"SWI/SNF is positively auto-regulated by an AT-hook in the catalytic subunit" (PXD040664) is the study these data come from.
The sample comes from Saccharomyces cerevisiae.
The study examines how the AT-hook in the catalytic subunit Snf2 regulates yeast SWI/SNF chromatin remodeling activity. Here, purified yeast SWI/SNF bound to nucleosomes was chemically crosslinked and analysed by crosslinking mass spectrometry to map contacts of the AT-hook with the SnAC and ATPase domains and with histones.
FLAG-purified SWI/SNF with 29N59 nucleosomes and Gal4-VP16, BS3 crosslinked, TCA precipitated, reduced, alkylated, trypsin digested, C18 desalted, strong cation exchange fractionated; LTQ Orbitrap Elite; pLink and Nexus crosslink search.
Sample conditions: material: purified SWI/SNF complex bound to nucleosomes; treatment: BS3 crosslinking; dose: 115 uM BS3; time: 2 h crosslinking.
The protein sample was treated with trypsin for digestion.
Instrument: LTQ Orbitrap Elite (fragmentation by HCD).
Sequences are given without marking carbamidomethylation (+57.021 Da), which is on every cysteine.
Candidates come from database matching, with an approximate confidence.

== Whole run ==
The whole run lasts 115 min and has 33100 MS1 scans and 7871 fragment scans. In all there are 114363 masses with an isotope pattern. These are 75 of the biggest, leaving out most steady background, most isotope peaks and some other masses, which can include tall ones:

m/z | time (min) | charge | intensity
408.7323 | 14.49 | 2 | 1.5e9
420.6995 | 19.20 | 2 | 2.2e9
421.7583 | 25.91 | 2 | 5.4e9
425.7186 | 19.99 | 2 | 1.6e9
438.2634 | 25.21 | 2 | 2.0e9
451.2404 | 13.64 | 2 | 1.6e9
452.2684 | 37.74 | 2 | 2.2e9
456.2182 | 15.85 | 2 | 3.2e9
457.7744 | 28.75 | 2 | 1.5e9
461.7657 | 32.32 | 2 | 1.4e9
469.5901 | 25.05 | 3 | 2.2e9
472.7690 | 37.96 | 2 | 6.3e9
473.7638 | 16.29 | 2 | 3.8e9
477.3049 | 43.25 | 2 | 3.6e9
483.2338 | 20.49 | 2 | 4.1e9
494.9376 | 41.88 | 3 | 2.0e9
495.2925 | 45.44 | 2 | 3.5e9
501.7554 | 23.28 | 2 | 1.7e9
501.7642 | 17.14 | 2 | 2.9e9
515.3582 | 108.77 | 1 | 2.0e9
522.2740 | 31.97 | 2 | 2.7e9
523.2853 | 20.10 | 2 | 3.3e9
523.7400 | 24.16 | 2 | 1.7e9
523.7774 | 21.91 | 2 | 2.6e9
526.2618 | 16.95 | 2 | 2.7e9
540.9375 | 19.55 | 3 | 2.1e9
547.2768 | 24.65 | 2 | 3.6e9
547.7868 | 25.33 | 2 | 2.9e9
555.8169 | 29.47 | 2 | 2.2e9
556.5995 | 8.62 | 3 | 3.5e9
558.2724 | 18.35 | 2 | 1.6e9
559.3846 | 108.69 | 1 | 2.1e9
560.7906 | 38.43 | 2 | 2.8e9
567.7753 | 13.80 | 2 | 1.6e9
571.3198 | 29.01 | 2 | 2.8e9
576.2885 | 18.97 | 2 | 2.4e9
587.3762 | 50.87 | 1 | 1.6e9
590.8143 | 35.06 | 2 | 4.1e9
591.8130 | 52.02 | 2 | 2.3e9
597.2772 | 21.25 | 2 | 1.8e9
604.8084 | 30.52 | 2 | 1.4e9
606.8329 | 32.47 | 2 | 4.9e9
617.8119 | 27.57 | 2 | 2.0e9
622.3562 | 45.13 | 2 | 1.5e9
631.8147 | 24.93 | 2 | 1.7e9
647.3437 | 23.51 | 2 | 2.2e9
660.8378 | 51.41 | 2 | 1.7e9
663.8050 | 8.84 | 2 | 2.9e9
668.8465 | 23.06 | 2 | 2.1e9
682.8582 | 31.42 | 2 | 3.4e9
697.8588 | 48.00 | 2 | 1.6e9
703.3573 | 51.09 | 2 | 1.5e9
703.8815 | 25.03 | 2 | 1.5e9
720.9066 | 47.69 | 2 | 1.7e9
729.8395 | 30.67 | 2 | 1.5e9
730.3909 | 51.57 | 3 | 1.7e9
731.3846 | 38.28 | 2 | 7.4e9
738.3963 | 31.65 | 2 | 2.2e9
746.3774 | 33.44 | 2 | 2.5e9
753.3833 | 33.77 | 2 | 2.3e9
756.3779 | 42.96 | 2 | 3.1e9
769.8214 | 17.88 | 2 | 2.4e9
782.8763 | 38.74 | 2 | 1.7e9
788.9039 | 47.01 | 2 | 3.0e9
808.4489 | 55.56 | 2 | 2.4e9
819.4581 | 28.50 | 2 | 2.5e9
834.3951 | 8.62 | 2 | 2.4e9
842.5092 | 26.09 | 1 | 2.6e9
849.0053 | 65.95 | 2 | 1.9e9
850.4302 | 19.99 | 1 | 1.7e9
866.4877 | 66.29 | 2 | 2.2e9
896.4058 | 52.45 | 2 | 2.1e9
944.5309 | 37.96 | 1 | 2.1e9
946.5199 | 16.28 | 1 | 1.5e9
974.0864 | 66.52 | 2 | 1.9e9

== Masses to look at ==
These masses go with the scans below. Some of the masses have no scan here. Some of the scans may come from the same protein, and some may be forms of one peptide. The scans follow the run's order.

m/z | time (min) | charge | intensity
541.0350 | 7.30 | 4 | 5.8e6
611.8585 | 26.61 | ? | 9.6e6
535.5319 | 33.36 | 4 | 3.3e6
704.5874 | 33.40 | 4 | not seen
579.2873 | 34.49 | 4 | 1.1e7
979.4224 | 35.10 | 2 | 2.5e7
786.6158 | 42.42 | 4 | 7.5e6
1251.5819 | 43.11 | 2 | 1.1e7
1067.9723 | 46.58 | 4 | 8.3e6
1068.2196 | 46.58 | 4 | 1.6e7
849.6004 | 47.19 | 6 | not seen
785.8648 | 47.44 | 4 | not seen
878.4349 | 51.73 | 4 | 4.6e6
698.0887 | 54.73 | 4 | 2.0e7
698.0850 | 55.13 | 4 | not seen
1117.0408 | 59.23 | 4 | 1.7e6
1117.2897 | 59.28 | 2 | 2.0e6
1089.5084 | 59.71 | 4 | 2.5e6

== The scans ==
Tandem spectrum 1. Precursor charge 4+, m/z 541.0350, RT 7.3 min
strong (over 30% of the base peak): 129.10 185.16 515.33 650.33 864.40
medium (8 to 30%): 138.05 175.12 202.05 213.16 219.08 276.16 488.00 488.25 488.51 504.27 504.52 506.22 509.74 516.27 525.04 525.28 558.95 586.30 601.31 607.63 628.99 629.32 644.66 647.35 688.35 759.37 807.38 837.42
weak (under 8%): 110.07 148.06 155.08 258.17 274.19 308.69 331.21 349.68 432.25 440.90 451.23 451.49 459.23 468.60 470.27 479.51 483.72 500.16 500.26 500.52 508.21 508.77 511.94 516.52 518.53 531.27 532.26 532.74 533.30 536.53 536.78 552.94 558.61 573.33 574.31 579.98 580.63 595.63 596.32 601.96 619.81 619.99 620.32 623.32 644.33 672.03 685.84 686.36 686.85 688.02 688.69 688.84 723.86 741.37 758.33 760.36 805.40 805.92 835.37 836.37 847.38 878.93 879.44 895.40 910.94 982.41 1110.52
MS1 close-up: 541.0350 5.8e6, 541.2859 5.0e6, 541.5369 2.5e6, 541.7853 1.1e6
Marked peaks: none made
Sequences that fit: not identified

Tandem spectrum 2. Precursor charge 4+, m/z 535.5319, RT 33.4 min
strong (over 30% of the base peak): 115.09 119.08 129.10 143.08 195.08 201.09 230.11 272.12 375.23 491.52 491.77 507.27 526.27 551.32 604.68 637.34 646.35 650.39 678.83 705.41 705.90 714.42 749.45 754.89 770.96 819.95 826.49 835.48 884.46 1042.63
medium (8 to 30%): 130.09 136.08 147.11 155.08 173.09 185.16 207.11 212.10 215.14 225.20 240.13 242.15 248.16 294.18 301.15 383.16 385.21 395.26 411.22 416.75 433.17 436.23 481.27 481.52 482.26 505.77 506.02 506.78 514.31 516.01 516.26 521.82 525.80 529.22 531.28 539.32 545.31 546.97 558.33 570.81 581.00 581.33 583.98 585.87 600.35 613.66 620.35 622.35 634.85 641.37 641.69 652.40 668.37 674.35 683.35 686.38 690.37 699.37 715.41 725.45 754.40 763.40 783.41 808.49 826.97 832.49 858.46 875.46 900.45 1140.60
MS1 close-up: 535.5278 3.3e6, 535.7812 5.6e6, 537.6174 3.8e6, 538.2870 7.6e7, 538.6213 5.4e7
Marked peaks:
129.10 → y(1)-H2O
130.09 → y(1)-NH3
136.08 → imm Y
147.11 → y(1)
212.10 → b(2)-H2O
230.11 → b(2)
248.16 → y(2)
272.12 → internal-AAE
301.15 → b(3)
375.23 → y(6)^2
385.21 → internal-AAEL
411.22 → y(3)
416.75 → y(7)-H3PO4^2
521.82 → y(9)-H3PO4^2
531.28 → p-NH3^4
539.32 → y(4)
546.97 → y(13)^3
570.81 → y(9)^2
585.87 → y(10)-H3PO4^2
613.66 → y(15)^3
634.85 → y(10)^2
637.34 → y(16)^3
650.39 → y(11)-H3PO4^2
652.40 → y(5)
690.37 → y(11)-H2O^2
699.37 → y(11)^2
714.42 → y(12)-H3PO4^2
749.45 → y(6)
754.40 → y(12)-H2O^2
754.89 → y(12)-NH3^2
763.40 → y(12)^2
770.96 → y(13)-H3PO4^2
819.95 → y(13)^2
832.49 → y(7)-H3PO4
835.48 → y(14)-H3PO4^2
875.46 → y(14)-H2O^2
884.46 → y(14)^2
1042.63 → y(9)-H3PO4
1140.60 → y(9)
Sequences that fit: {"TQAAELQEKPLT[Phospho]PLKYTK": "99%"}
Protein: Transcription regulatory protein SNF6 (SNF6, P18888)

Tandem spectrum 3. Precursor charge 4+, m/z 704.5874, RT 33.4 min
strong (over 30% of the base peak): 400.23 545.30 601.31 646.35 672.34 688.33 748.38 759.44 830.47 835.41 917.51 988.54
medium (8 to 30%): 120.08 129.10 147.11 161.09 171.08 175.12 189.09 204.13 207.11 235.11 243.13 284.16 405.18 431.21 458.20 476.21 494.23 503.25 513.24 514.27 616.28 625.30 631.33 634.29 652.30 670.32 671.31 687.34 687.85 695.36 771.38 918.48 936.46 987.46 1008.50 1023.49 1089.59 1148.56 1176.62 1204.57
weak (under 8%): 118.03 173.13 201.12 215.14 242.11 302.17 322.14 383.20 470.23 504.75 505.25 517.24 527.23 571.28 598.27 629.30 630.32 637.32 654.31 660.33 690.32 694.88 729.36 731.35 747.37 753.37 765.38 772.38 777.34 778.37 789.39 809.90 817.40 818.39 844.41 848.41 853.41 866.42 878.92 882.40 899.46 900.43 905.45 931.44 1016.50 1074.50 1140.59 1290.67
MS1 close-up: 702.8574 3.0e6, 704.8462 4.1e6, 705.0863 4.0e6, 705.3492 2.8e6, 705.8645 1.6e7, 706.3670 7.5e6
Marked peaks:
120.08 → imm F
161.09 → a(2)
171.08 → b(2)-H2O
175.12 → y(1)
189.09 → b(2)
284.16 → b(3)-H2O
302.17 → b(3)
322.14 → internal-SFS
383.20 → y(3)-NH3
400.23 → y(3)
431.21 → b(4)
470.23 → b(5)-H2O
503.25 → y(9)-H2O^2
514.27 → y(4)
571.28 → b(6)-H2O
601.31 → y(5)
690.32 → b(7)
731.35 → y(6)-NH3
748.38 → y(6)
771.38 → b(8)-H2O
789.39 → b(8)
809.90 → b(15)^2
817.40 → y(7)-H2O
818.39 → y(7)-NH3
835.41 → y(7)
844.41 → b(16)-H2O^2
853.41 → b(16)^2
899.46 → b(9)-H2O
900.43 → b(9)-NH3
931.44 → b(18)-H2O^2
936.46 → y(8)
1023.49 → y(9)
Sequences that fit: {"TSLEGTTVQVKEETDSSSTSFSNPQR": "99%"}
Protein: Transcription factor PDR1 (PDR1, P12383)

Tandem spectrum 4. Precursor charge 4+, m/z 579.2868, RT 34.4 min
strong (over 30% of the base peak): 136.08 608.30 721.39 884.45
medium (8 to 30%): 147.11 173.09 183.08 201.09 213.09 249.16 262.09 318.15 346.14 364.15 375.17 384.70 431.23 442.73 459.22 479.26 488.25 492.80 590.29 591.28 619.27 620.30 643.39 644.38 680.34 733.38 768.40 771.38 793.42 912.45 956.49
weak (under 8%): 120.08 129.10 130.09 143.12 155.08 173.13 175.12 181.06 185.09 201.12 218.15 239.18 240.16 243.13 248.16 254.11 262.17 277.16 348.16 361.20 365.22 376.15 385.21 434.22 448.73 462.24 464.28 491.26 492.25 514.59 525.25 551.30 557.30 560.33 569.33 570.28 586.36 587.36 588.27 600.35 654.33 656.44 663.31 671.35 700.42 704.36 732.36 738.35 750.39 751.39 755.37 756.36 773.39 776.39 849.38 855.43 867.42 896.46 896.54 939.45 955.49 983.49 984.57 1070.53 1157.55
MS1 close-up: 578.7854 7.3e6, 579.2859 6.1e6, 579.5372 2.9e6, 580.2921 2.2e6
Marked peaks:
129.10 → y(1)-H2O
130.09 → y(1)-NH3
147.11 → y(1)
248.16 → y(2)
262.09 → b(2)
375.17 → b(3)
384.70 → y(7)^2
488.25 → b(4)
492.25 → y(10)^2
514.59 → y(16)^3
557.30 → y(5)
570.28 → y(12)-H2O^2
654.33 → b(6)-H2O
671.35 → y(6)
750.39 → y(7)-H2O
755.37 → b(7)-H2O
756.36 → b(7)-NH3
768.40 → y(7)
771.38 → y(16)^2
773.39 → b(7)
855.43 → y(8)
912.45 → y(9)
939.45 → b(9)-H2O
983.49 → y(10)
1070.53 → y(11)
1157.55 → y(12)
Sequences that fit: {"M[Oxidation]NLLPSTPSSISSAGSPNTAHTK": "99%"}
Protein: Transcription factor PDR1 (PDR1, P12383)

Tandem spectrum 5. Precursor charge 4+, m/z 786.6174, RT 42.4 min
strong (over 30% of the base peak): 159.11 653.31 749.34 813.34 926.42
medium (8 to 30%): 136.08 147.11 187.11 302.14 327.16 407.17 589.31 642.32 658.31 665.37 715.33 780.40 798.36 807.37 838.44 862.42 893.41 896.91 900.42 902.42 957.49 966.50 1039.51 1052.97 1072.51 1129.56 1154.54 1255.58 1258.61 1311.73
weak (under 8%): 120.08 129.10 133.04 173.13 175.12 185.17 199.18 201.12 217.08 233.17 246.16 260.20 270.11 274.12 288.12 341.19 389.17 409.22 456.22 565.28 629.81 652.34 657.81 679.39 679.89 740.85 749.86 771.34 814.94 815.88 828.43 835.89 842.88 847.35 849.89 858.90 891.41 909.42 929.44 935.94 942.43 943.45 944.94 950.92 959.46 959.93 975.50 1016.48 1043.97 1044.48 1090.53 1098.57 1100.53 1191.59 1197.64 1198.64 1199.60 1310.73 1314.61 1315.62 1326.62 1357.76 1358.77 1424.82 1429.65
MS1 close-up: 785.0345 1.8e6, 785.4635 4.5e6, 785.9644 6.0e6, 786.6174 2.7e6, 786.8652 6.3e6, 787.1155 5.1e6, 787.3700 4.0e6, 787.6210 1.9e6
Marked peaks:
133.04 → imm C(cam)
136.08 → imm Y
159.11 → a(2)
175.12 → y(1)
187.11 → b(2)
217.08 → internal-DT
246.16 → y(2)
270.11 → internal-ADT-H2O
274.12 → internal-IC
288.12 → internal-ADT
302.14 → b(3)
327.16 → y(5)^2
341.19 → internal-PSR
389.17 → internal-ADTT
407.17 → y(6)^2
409.22 → y(3)
456.22 → internal-DPSR
565.28 → b(10)^2
589.31 → y(5)-CH4SO
629.81 → b(11)^2
642.32 → b(6)
653.31 → y(5)
658.31 → b(12)^2
665.37 → internal-PSRPVQ
749.34 → y(6)-CH4SO
813.34 → y(6)
838.44 → b(8)
849.89 → b(17)-H2O^2
858.90 → b(17)^2
862.42 → y(7)-CH4SO
900.42 → b(18)-H2O^2
909.42 → b(18)^2
926.42 → y(7)
935.94 → b(19)-H2O^2
944.94 → b(19)^2
966.50 → b(9)
1039.51 → y(8)
1043.97 → b(21)-H2O^2
1044.48 → b(21)-H2O^2 isotope
1052.97 → b(21)^2
1090.53 → y(9)-CH4SO
1129.56 → b(10)
1154.54 → y(9)
1191.59 → y(10)-CH4SO
1255.58 → y(10)
1258.61 → b(11)
1315.62 → b(12)
1326.62 → y(11)
Sequences that fit: {"SVDPSRPVQYEGGGADTTATDIICPM[Oxidation]YAR": "99%"}
Protein: Beta-galactosidase (lacZ, P00722, Escherichia coli)

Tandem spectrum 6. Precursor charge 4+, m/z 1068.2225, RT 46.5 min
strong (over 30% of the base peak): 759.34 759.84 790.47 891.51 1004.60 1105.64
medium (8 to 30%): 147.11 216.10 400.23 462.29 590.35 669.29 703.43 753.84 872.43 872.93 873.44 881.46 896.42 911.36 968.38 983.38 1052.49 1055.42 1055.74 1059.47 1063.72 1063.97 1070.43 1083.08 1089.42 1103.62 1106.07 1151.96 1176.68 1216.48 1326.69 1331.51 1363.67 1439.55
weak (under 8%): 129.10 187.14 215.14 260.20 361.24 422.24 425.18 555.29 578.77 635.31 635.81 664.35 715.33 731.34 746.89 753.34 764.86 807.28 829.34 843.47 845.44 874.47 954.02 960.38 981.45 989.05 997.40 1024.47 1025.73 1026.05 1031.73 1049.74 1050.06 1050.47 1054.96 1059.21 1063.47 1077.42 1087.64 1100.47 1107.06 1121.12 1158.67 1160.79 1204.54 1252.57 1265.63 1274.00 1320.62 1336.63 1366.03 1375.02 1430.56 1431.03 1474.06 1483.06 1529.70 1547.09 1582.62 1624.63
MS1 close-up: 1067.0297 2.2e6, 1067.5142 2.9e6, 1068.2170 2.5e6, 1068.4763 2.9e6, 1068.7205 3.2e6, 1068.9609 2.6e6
Marked peaks:
129.10 → y(1)-H2O
147.11 → y(1)
187.14 → internal-TL-CO
215.14 → internal-TL
216.10 → internal-SQ
260.20 → y(2)
361.24 → y(3)
462.29 → y(4)
590.35 → y(5)
703.43 → y(6)
790.47 → y(7)
807.28 → b(9)
891.51 → y(8)
911.36 → b(18)^2
968.38 → b(19)^2
989.05 → b(28)^3
1004.60 → y(9)
1031.73 → b(29)^3
1055.42 → b(30)^3
1063.47 → p-H2O^4
1063.72 → p-NH3^4
1063.97 → p-NH3^4 isotope
1070.43 → b(21)^2
1087.64 → y(10)-H2O
1089.42 → b(12)-H2O
1105.64 → y(10)
1151.96 → b(22)^2
1158.67 → y(11)-H2O
1176.68 → y(11)
1216.48 → b(23)^2
1274.00 → b(24)^2
1331.51 → b(25)^2
1366.03 → b(26)-H2O^2
1375.02 → b(26)^2
1430.56 → b(27)-H2O^2
1431.03 → b(27)-NH3^2
1439.55 → b(27)^2
1474.06 → b(28)-H2O^2
1483.06 → b(28)^2
1547.09 → b(29)^2
1582.62 → b(30)^2
1624.63 → b(31)-NH3^2
Sequences that fit: {"SSGDNSGSDGKN[Deamidated]DDDVNRNGFYEDDSESQATLTSLQTTLK picked at isotope +1": "90%"}
Protein: Transcription factor PDR1 (PDR1, P12383)

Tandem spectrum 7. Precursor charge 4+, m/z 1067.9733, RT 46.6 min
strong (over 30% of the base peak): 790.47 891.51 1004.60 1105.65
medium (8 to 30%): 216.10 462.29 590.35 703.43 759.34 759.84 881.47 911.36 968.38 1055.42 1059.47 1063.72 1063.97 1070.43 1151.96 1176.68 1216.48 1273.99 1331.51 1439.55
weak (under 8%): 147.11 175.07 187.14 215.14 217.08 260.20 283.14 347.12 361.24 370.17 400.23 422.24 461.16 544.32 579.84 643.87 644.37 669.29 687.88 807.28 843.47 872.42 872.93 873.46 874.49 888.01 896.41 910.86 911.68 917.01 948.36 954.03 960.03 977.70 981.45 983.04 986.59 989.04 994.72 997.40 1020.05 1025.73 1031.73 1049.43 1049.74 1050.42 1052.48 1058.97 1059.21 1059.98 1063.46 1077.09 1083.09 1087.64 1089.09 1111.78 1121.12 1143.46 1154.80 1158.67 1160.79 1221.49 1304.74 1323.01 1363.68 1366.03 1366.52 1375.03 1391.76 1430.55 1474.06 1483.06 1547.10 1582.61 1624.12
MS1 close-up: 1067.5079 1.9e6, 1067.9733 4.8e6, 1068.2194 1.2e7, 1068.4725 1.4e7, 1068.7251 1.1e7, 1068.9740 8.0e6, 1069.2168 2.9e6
Marked peaks:
147.11 → y(1)
175.07 → b(2)
187.14 → internal-TL-CO
215.14 → internal-TL
216.10 → internal-SQ
217.08 → internal-SE
260.20 → y(2)
347.12 → b(4)
361.24 → y(3)
461.16 → b(5)
462.29 → y(4)
544.32 → y(10)-H2O^2
579.84 → y(11)-H2O^2
590.35 → y(5)
643.87 → y(12)-H2O^2
644.37 → y(12)-NH3^2
687.88 → y(13)-NH3^2
703.43 → y(6)
790.47 → y(7)
807.28 → b(9)
874.49 → y(8)-NH3
888.01 → b(25)^3
891.51 → y(8)
910.86 → b(18)^2
911.36 → b(18)^2 isotope
917.01 → b(26)^3
960.03 → b(27)^3
968.38 → b(19)^2
986.59 → y(9)-H2O
989.04 → b(28)^3
1004.60 → y(9)
1031.73 → b(29)^3
1055.42 → b(30)^3
1063.46 → p-H2O^4
1063.72 → p-NH3^4
1063.97 → p-NH3^4 isotope
1070.43 → b(21)^2
1087.64 → y(10)-H2O
1089.09 → b(31)^3
1105.65 → y(10)
1143.46 → b(22)-NH3^2
1151.96 → b(22)^2
1158.67 → y(11)-H2O
1176.68 → y(11)
1216.48 → b(23)^2
1273.99 → b(24)^2
1304.74 → y(12)
1323.01 → b(25)-NH3^2
1331.51 → b(25)^2
1366.03 → b(26)-H2O^2
1366.52 → b(26)-NH3^2
1375.03 → b(26)^2
1391.76 → y(13)
1430.55 → b(27)-H2O^2
1439.55 → b(27)^2
1474.06 → b(28)-H2O^2
1483.06 → b(28)^2
1547.10 → b(29)^2
1582.61 → b(30)^2
1624.12 → b(31)-H2O^2
Sequences that fit: {"SSGDNSGSDGKNDDDVNRN[Deamidated]GFYEDDSESQATLTSLQTTLK": "70%", "SSGDNSGSDGKN[Deamidated]DDDVNRNGFYEDDSESQATLTSLQTTLK": "15%", "SSGDNSGSDGKNDDDVN[Deamidated]RNGFYEDDSESQATLTSLQTTLK": "10%"}
Protein: Transcription factor PDR1 (PDR1, P12383)

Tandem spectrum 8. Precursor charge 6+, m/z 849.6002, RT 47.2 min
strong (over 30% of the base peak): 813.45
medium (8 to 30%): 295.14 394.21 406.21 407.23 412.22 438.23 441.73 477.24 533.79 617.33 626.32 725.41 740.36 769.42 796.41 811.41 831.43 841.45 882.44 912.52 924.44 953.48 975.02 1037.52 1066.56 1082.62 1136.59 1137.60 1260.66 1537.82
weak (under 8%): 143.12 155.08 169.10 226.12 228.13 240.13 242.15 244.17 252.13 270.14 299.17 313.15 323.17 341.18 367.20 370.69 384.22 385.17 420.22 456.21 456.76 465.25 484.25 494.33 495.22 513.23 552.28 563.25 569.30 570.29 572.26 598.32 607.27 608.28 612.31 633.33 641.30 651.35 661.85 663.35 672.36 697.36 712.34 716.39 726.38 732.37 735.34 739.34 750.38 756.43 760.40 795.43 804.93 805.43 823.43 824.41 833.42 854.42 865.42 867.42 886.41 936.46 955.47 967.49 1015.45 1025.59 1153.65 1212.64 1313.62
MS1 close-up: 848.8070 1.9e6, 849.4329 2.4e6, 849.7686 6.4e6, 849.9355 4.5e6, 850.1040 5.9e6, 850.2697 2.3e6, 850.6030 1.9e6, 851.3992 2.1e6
Marked peaks: none made
Sequences that fit: unknown

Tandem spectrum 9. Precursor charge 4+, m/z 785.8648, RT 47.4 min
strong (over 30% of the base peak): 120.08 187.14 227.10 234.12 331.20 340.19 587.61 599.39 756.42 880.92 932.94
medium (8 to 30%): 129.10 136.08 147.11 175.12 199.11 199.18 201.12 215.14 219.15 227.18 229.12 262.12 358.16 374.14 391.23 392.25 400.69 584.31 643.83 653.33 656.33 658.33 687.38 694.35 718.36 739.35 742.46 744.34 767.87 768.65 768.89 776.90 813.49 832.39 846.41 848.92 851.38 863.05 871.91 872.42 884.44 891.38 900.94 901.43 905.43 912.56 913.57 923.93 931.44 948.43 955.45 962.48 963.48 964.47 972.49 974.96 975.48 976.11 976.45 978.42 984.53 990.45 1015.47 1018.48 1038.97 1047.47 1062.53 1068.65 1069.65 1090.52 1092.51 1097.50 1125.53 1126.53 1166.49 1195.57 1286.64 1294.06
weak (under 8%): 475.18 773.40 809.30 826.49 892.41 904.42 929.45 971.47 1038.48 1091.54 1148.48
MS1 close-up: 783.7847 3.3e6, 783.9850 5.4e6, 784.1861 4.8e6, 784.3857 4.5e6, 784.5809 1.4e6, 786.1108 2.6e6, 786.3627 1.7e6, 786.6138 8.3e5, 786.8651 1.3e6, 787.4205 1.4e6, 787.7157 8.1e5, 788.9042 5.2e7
Marked peaks:
120.08 → imm F
129.10 → y(1)-H2O
147.11 → y(1)
187.14 → a(2)
215.14 → b(2)
331.20 → y(3)
340.19 → internal-IPE
374.14 → internal-PEM[Oxidation]
584.31 → internal-PELPF
587.61 → y(15)^3
643.83 → y(11)^2
694.35 → y(12)^2
718.36 → y(6)
744.34 → internal-PELPFC
767.87 → y(13)^2
832.39 → y(14)^2
848.92 → y(15)-CH4SO^2
863.05 → y(22)^3
871.91 → y(15)-H2O^2
872.42 → y(15)-H2O^2 isotope
880.92 → y(15)^2
931.44 → y(16)^2
974.96 → y(17)^2
976.11 → y(25)^3
1018.48 → y(18)^2
1090.52 → y(9)
1286.64 → y(11)
1294.06 → y(22)^2
Sequences that fit: {"TIPELPFCM[Oxidation]SSTPEM[Oxidation]TPVDEKCNLPSK": "99%"}
Protein: Bud site selection protein 4 (BUD4, P47136)

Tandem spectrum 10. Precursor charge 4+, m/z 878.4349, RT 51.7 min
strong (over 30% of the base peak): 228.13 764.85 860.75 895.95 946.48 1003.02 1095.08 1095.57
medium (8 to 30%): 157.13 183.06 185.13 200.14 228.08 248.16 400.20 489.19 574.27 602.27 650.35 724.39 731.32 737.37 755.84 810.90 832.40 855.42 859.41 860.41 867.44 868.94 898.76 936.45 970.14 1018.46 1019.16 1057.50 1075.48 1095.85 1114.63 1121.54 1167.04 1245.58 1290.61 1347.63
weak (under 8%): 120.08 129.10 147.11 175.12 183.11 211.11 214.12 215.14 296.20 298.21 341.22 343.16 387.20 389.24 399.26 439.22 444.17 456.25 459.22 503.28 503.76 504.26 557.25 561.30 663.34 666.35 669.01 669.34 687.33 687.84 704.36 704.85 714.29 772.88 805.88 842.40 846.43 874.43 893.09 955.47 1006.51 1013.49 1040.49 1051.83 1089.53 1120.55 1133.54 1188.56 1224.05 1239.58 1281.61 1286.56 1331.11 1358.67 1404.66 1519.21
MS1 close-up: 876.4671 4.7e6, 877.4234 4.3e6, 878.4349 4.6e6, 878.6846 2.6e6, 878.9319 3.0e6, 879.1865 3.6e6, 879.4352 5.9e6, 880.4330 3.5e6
Marked peaks:
120.08 → imm F
129.10 → y(1)-H2O
147.11 → y(1)
200.14 → a(2)
211.11 → b(2)-NH3
228.13 → b(2)
248.16 → y(2)
341.22 → b(3)
343.16 → internal-NLD
439.22 → b(4)-NH3
456.25 → b(4)
503.76 → y(9)^2
704.36 → b(6)
704.85 → y(13)^2
805.88 → y(15)^2
855.42 → y(16)^2
860.75 → y(24)^3
898.76 → y(25)^3
936.45 → y(26)^3
955.47 → y(18)^2
970.14 → y(27)^3
1006.51 → y(9)
1019.16 → y(28)^3
1057.50 → y(29)^3
1120.55 → y(21)^2
1121.54 → y(10)
1281.61 → y(24)-H2O^2
1290.61 → y(24)^2
1347.63 → y(25)^2
1358.67 → b(12)
Sequences that fit: {"LNLDFTLNPNESDKSLVSDTSVDSTGRELDTK": "99%"}
Protein: Bud site selection protein 4 (BUD4, P47136)

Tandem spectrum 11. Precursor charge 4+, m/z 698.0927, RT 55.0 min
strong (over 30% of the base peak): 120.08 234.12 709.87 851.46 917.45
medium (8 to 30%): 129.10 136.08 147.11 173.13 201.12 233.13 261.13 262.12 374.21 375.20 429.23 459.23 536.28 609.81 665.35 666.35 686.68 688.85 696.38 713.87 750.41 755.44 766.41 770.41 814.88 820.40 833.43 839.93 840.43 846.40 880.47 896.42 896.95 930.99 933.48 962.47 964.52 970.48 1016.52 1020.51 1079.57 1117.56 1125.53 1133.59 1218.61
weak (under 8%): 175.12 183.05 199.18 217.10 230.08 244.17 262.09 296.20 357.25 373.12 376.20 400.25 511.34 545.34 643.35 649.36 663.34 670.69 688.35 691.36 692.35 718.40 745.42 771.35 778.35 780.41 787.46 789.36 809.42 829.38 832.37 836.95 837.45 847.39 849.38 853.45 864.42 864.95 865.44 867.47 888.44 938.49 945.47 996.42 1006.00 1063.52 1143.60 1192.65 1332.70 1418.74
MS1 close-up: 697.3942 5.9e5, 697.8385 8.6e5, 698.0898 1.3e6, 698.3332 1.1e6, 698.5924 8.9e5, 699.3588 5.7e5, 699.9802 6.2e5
Marked peaks:
120.08 → imm F
129.10 → y(1)-H2O
147.11 → y(1)
173.13 → internal-IS-CO
201.12 → internal-IS
230.08 → internal-ND
233.13 → internal-M[Oxidation]L-CO
234.12 → a(2)
261.13 → internal-M[Oxidation]L
262.09 → internal-NM[Oxidation]
262.12 → b(2)
373.12 → internal-PCD
375.20 → b(3)
459.23 → y(7)^2
545.34 → y(4)
609.81 → y(10)^2
643.35 → y(5)-NH3
666.35 → y(11)^2
709.87 → y(12)^2
766.41 → y(13)^2
778.35 → b(7)
820.40 → y(6)
839.93 → y(14)^2
840.43 → y(14)^2 isotope
849.38 → b(8)
864.95 → y(15)-CH4SO^2
865.44 → y(15)-CH4SO^2 isotope
888.44 → y(15)-NH3^2
896.95 → y(15)^2
917.45 → y(7)
938.49 → y(16)-CH4SO^2
970.48 → y(16)^2
1006.00 → y(17)^2
1016.52 → y(8)
1063.52 → y(18)^2
1117.56 → y(9)
1218.61 → y(10)
1418.74 → y(12)
Sequences that fit: {"NFISSNDAFNM[Oxidation]LSLTTVPCDRIEK picked at isotope +1": "98%"}
Protein: Transcription regulatory protein SNF6 (SNF6, P18888)

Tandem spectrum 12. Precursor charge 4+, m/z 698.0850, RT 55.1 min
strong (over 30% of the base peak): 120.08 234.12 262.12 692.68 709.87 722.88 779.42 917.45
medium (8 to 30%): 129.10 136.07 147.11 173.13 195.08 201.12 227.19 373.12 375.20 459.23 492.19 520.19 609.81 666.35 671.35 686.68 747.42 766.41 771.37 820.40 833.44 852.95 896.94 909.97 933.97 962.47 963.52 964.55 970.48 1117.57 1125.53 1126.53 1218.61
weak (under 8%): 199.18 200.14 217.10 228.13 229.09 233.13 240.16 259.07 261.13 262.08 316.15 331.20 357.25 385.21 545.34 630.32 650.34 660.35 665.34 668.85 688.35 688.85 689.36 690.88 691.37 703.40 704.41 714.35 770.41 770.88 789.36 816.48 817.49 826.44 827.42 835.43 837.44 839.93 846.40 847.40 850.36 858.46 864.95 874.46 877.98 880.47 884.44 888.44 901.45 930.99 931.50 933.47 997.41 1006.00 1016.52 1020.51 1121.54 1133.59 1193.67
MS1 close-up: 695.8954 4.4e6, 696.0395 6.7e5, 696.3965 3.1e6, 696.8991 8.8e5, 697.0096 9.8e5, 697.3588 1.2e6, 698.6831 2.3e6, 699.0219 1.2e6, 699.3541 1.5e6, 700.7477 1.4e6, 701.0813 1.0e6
Marked peaks:
120.08 → imm F
129.10 → y(1)-H2O
147.11 → y(1)
234.12 → a(2)
262.12 → b(2)
373.12 → internal-PCD
375.20 → b(3)
459.23 → y(7)^2
545.34 → y(4)
609.81 → y(10)^2
666.35 → y(11)^2
709.87 → y(12)^2
766.41 → y(13)^2
820.40 → y(6)
839.93 → y(14)^2
850.36 → b(8)
864.95 → y(15)-CH4SO^2
888.44 → y(15)-NH3^2
896.94 → y(15)^2
917.45 → y(7)
970.48 → y(16)^2
1006.00 → y(17)^2
1016.52 → y(8)
1117.57 → y(9)
1218.61 → y(10)
Sequences that fit: {"NFISSN[Deamidated]DAFNM[Oxidation]LSLTTVPCDRIEK": "60%", "NFISSNDAFNM[Oxidation]LSLTTVPCDRIEK picked at isotope +1": "35%"}
Protein: Transcription regulatory protein SNF6 (SNF6, P18888)

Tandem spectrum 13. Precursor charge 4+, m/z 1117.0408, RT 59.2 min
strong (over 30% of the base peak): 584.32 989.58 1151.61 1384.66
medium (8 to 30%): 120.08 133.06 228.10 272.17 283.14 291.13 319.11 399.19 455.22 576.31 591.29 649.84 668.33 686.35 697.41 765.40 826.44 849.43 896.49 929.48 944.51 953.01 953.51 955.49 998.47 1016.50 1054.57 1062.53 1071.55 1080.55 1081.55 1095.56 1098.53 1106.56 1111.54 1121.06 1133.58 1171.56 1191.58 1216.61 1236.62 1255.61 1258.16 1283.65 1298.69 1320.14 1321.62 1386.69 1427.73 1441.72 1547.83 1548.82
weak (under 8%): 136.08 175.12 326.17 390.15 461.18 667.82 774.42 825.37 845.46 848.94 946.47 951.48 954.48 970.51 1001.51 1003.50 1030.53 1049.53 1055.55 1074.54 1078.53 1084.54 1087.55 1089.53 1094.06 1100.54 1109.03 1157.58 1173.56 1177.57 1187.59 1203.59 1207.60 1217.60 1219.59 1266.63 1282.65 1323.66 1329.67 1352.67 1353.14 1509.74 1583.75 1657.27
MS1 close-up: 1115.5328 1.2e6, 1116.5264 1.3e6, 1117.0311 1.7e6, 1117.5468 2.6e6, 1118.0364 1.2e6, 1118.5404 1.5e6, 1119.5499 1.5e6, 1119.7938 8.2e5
Marked peaks:
120.08 → imm F
136.08 → imm Y
175.12 → y(1)
272.17 → y(2)
399.19 → internal-TPAE
455.22 → internal-DEIP
576.31 → y(10)^2
584.32 → y(5)
649.84 → y(11)^2
667.82 → b(11)^2
697.41 → y(6)
826.44 → y(7)
848.94 → y(15)^2
944.51 → b(8)-H2O
955.49 → y(8)
1054.57 → y(9)
1121.06 → b(18)^2
1133.58 → y(10)-H2O
1151.61 → y(10)
1171.56 → b(19)^2
1187.59 → b(10)-H2O
1255.61 → b(21)^2
1298.69 → y(11)
1320.14 → b(22)^2
1384.66 → b(23)^2
1427.73 → y(12)
1583.75 → b(27)^2
1657.27 → b(28)^2
Sequences that fit: {"LM[Oxidation]ELKFPSQDEIPDDRFYTPAEEPTAEFPVEELPNTPR picked at isotope +1": "90%"}
Protein: Bud site selection protein 3 (BUD3, P25558)

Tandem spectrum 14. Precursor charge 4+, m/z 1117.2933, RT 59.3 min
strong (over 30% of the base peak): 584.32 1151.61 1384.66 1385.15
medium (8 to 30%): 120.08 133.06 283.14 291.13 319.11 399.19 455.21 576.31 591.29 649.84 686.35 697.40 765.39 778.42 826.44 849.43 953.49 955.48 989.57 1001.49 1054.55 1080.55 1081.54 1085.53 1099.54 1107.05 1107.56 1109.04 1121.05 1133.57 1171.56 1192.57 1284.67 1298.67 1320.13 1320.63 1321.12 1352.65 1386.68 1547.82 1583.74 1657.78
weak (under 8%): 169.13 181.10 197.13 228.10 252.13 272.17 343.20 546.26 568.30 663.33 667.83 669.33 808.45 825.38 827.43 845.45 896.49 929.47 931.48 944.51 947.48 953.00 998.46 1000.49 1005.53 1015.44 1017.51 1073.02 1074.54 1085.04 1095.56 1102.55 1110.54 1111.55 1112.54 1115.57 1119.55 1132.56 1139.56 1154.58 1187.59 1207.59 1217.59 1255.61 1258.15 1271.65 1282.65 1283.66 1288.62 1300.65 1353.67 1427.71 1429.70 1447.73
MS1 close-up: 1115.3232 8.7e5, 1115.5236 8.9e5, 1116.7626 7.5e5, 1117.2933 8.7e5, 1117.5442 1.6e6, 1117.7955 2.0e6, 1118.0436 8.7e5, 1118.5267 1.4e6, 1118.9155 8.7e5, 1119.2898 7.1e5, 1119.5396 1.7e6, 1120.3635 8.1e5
Marked peaks:
120.08 → imm F
197.13 → b(2)-CH4SO
272.17 → y(2)
399.19 → internal-TPAE
455.21 → internal-DEIP
546.26 → internal-PTAEF
568.30 → internal-PVEEL
576.31 → y(10)^2
584.32 → y(5)
649.84 → y(11)^2
667.83 → b(11)^2
697.40 → y(6)
778.42 → b(6)
826.44 → y(7)
955.48 → y(8)
1054.55 → y(9)
1112.54 → y(20)^2
1133.57 → y(10)-H2O
1151.61 → y(10)
1171.56 → b(19)^2
1187.59 → b(10)-H2O
1255.61 → b(21)^2
1298.67 → y(11)
1320.13 → b(22)^2
1320.63 → b(22)^2 isotope
1384.66 → b(23)^2
1385.15 → b(23)^2 isotope
1427.71 → y(12)
1429.70 → b(12)-H2O
1447.73 → b(12)
1583.74 → b(27)^2
Sequences that fit: {"LM[Oxidation]ELKFPSQDEIPDDRFYTPAEEPTAEFPVEELPNTPR picked at isotope +2": "90%"}
Protein: Bud site selection protein 3 (BUD3, P25558)

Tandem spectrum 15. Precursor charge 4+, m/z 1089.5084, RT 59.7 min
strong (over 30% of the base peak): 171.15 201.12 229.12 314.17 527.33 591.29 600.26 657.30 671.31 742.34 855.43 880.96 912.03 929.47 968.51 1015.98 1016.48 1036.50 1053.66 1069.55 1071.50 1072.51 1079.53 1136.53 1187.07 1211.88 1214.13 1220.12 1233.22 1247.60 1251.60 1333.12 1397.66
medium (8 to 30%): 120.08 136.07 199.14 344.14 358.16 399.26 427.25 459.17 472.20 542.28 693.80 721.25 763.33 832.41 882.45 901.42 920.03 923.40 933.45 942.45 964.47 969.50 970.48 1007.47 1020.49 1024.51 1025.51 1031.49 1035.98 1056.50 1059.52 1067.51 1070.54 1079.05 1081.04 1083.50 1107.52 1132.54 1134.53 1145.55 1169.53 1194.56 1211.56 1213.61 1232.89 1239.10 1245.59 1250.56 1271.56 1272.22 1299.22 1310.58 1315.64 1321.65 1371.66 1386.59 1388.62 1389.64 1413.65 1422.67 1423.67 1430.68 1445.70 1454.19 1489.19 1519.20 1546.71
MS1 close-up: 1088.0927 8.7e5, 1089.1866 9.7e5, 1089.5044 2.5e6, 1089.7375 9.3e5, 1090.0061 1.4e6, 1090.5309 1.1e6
Marked peaks:
201.12 → b(2)
832.41 → y(7)
901.42 → y(16)^2
1315.64 → y(12)
Sequences that fit: {"LSEEDSEDEGDNSIPPTIGPNDLEM[Oxidation]EPLGTVEPVDISNER": "50%", "MVLTDAEELRSPVITSDM[Oxidation]SFFDLESNHSSDSVHLLCEK": "5%", "another sequence or form": "45%"}
Protein: Inositolphosphotransferase 1 (IPT1, P38954), if the peptide is right

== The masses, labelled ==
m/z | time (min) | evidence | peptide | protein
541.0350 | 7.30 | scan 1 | unknown | -
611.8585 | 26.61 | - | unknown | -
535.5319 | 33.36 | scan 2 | TQAAELQEKPLT[Phospho]PLKYTK | SNF6
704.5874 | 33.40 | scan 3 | TSLEGTTVQVKEETDSSSTSFSNPQR | PDR1
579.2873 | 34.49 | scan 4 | M[Oxidation]NLLPSTPSSISSAGSPNTAHTK | PDR1
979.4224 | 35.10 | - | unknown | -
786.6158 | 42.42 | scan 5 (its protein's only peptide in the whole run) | SVDPSRPVQYEGGGADTTATDIICPM[Oxidation]YAR | lacZ (rests on one peptide)
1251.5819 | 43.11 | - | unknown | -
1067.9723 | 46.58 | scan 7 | SSGDNSGSDGKNDDDVNRN[Deamidated]GFYEDDSESQATLTSLQTTLK (site uncertain) | PDR1
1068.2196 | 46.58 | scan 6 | SSGDNSGSDGKN[Deamidated]DDDVNRNGFYEDDSESQATLTSLQTTLK picked at isotope +1 | PDR1
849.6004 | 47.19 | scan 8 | unknown | -
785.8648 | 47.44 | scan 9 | TIPELPFCM[Oxidation]SSTPEM[Oxidation]TPVDEKCNLPSK | BUD4
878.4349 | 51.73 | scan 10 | LNLDFTLNPNESDKSLVSDTSVDSTGRELDTK | BUD4
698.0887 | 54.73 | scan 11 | NFISSNDAFNM[Oxidation]LSLTTVPCDRIEK picked at isotope +1 | SNF6
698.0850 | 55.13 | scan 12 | NFISSN[Deamidated]DAFNM[Oxidation]LSLTTVPCDRIEK (uncertain) | SNF6
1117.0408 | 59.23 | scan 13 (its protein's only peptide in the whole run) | LM[Oxidation]ELKFPSQDEIPDDRFYTPAEEPTAEFPVEELPNTPR picked at isotope +1 | BUD3 (rests on one peptide)
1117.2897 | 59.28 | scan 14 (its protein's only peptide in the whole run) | LM[Oxidation]ELKFPSQDEIPDDRFYTPAEEPTAEFPVEELPNTPR picked at isotope +2 | BUD3 (rests on one peptide)
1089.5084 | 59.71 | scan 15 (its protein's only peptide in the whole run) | LSEEDSEDEGDNSIPPTIGPNDLEM[Oxidation]EPLGTVEPVDISNER (only a guess) | IPT1, if the peptide is right (rests on one peptide)

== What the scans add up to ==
- Scans 2, 11 and 12: 2 peptides of Transcription regulatory protein SNF6 (SNF6, P18888). These scans cover residues 110-133 and 154-171 of its 332 residues.
- Scans 3, 4, 6 and 7: 3 peptides of Transcription factor PDR1 (PDR1, P12383). These scans cover residues 89-114, 138-177 and 337-359 of its 1068 residues.
- Scans 9 and 10: 2 peptides of Bud site selection protein 4 (BUD4, P47136). These scans cover residues 218-276 of its 1447 residues.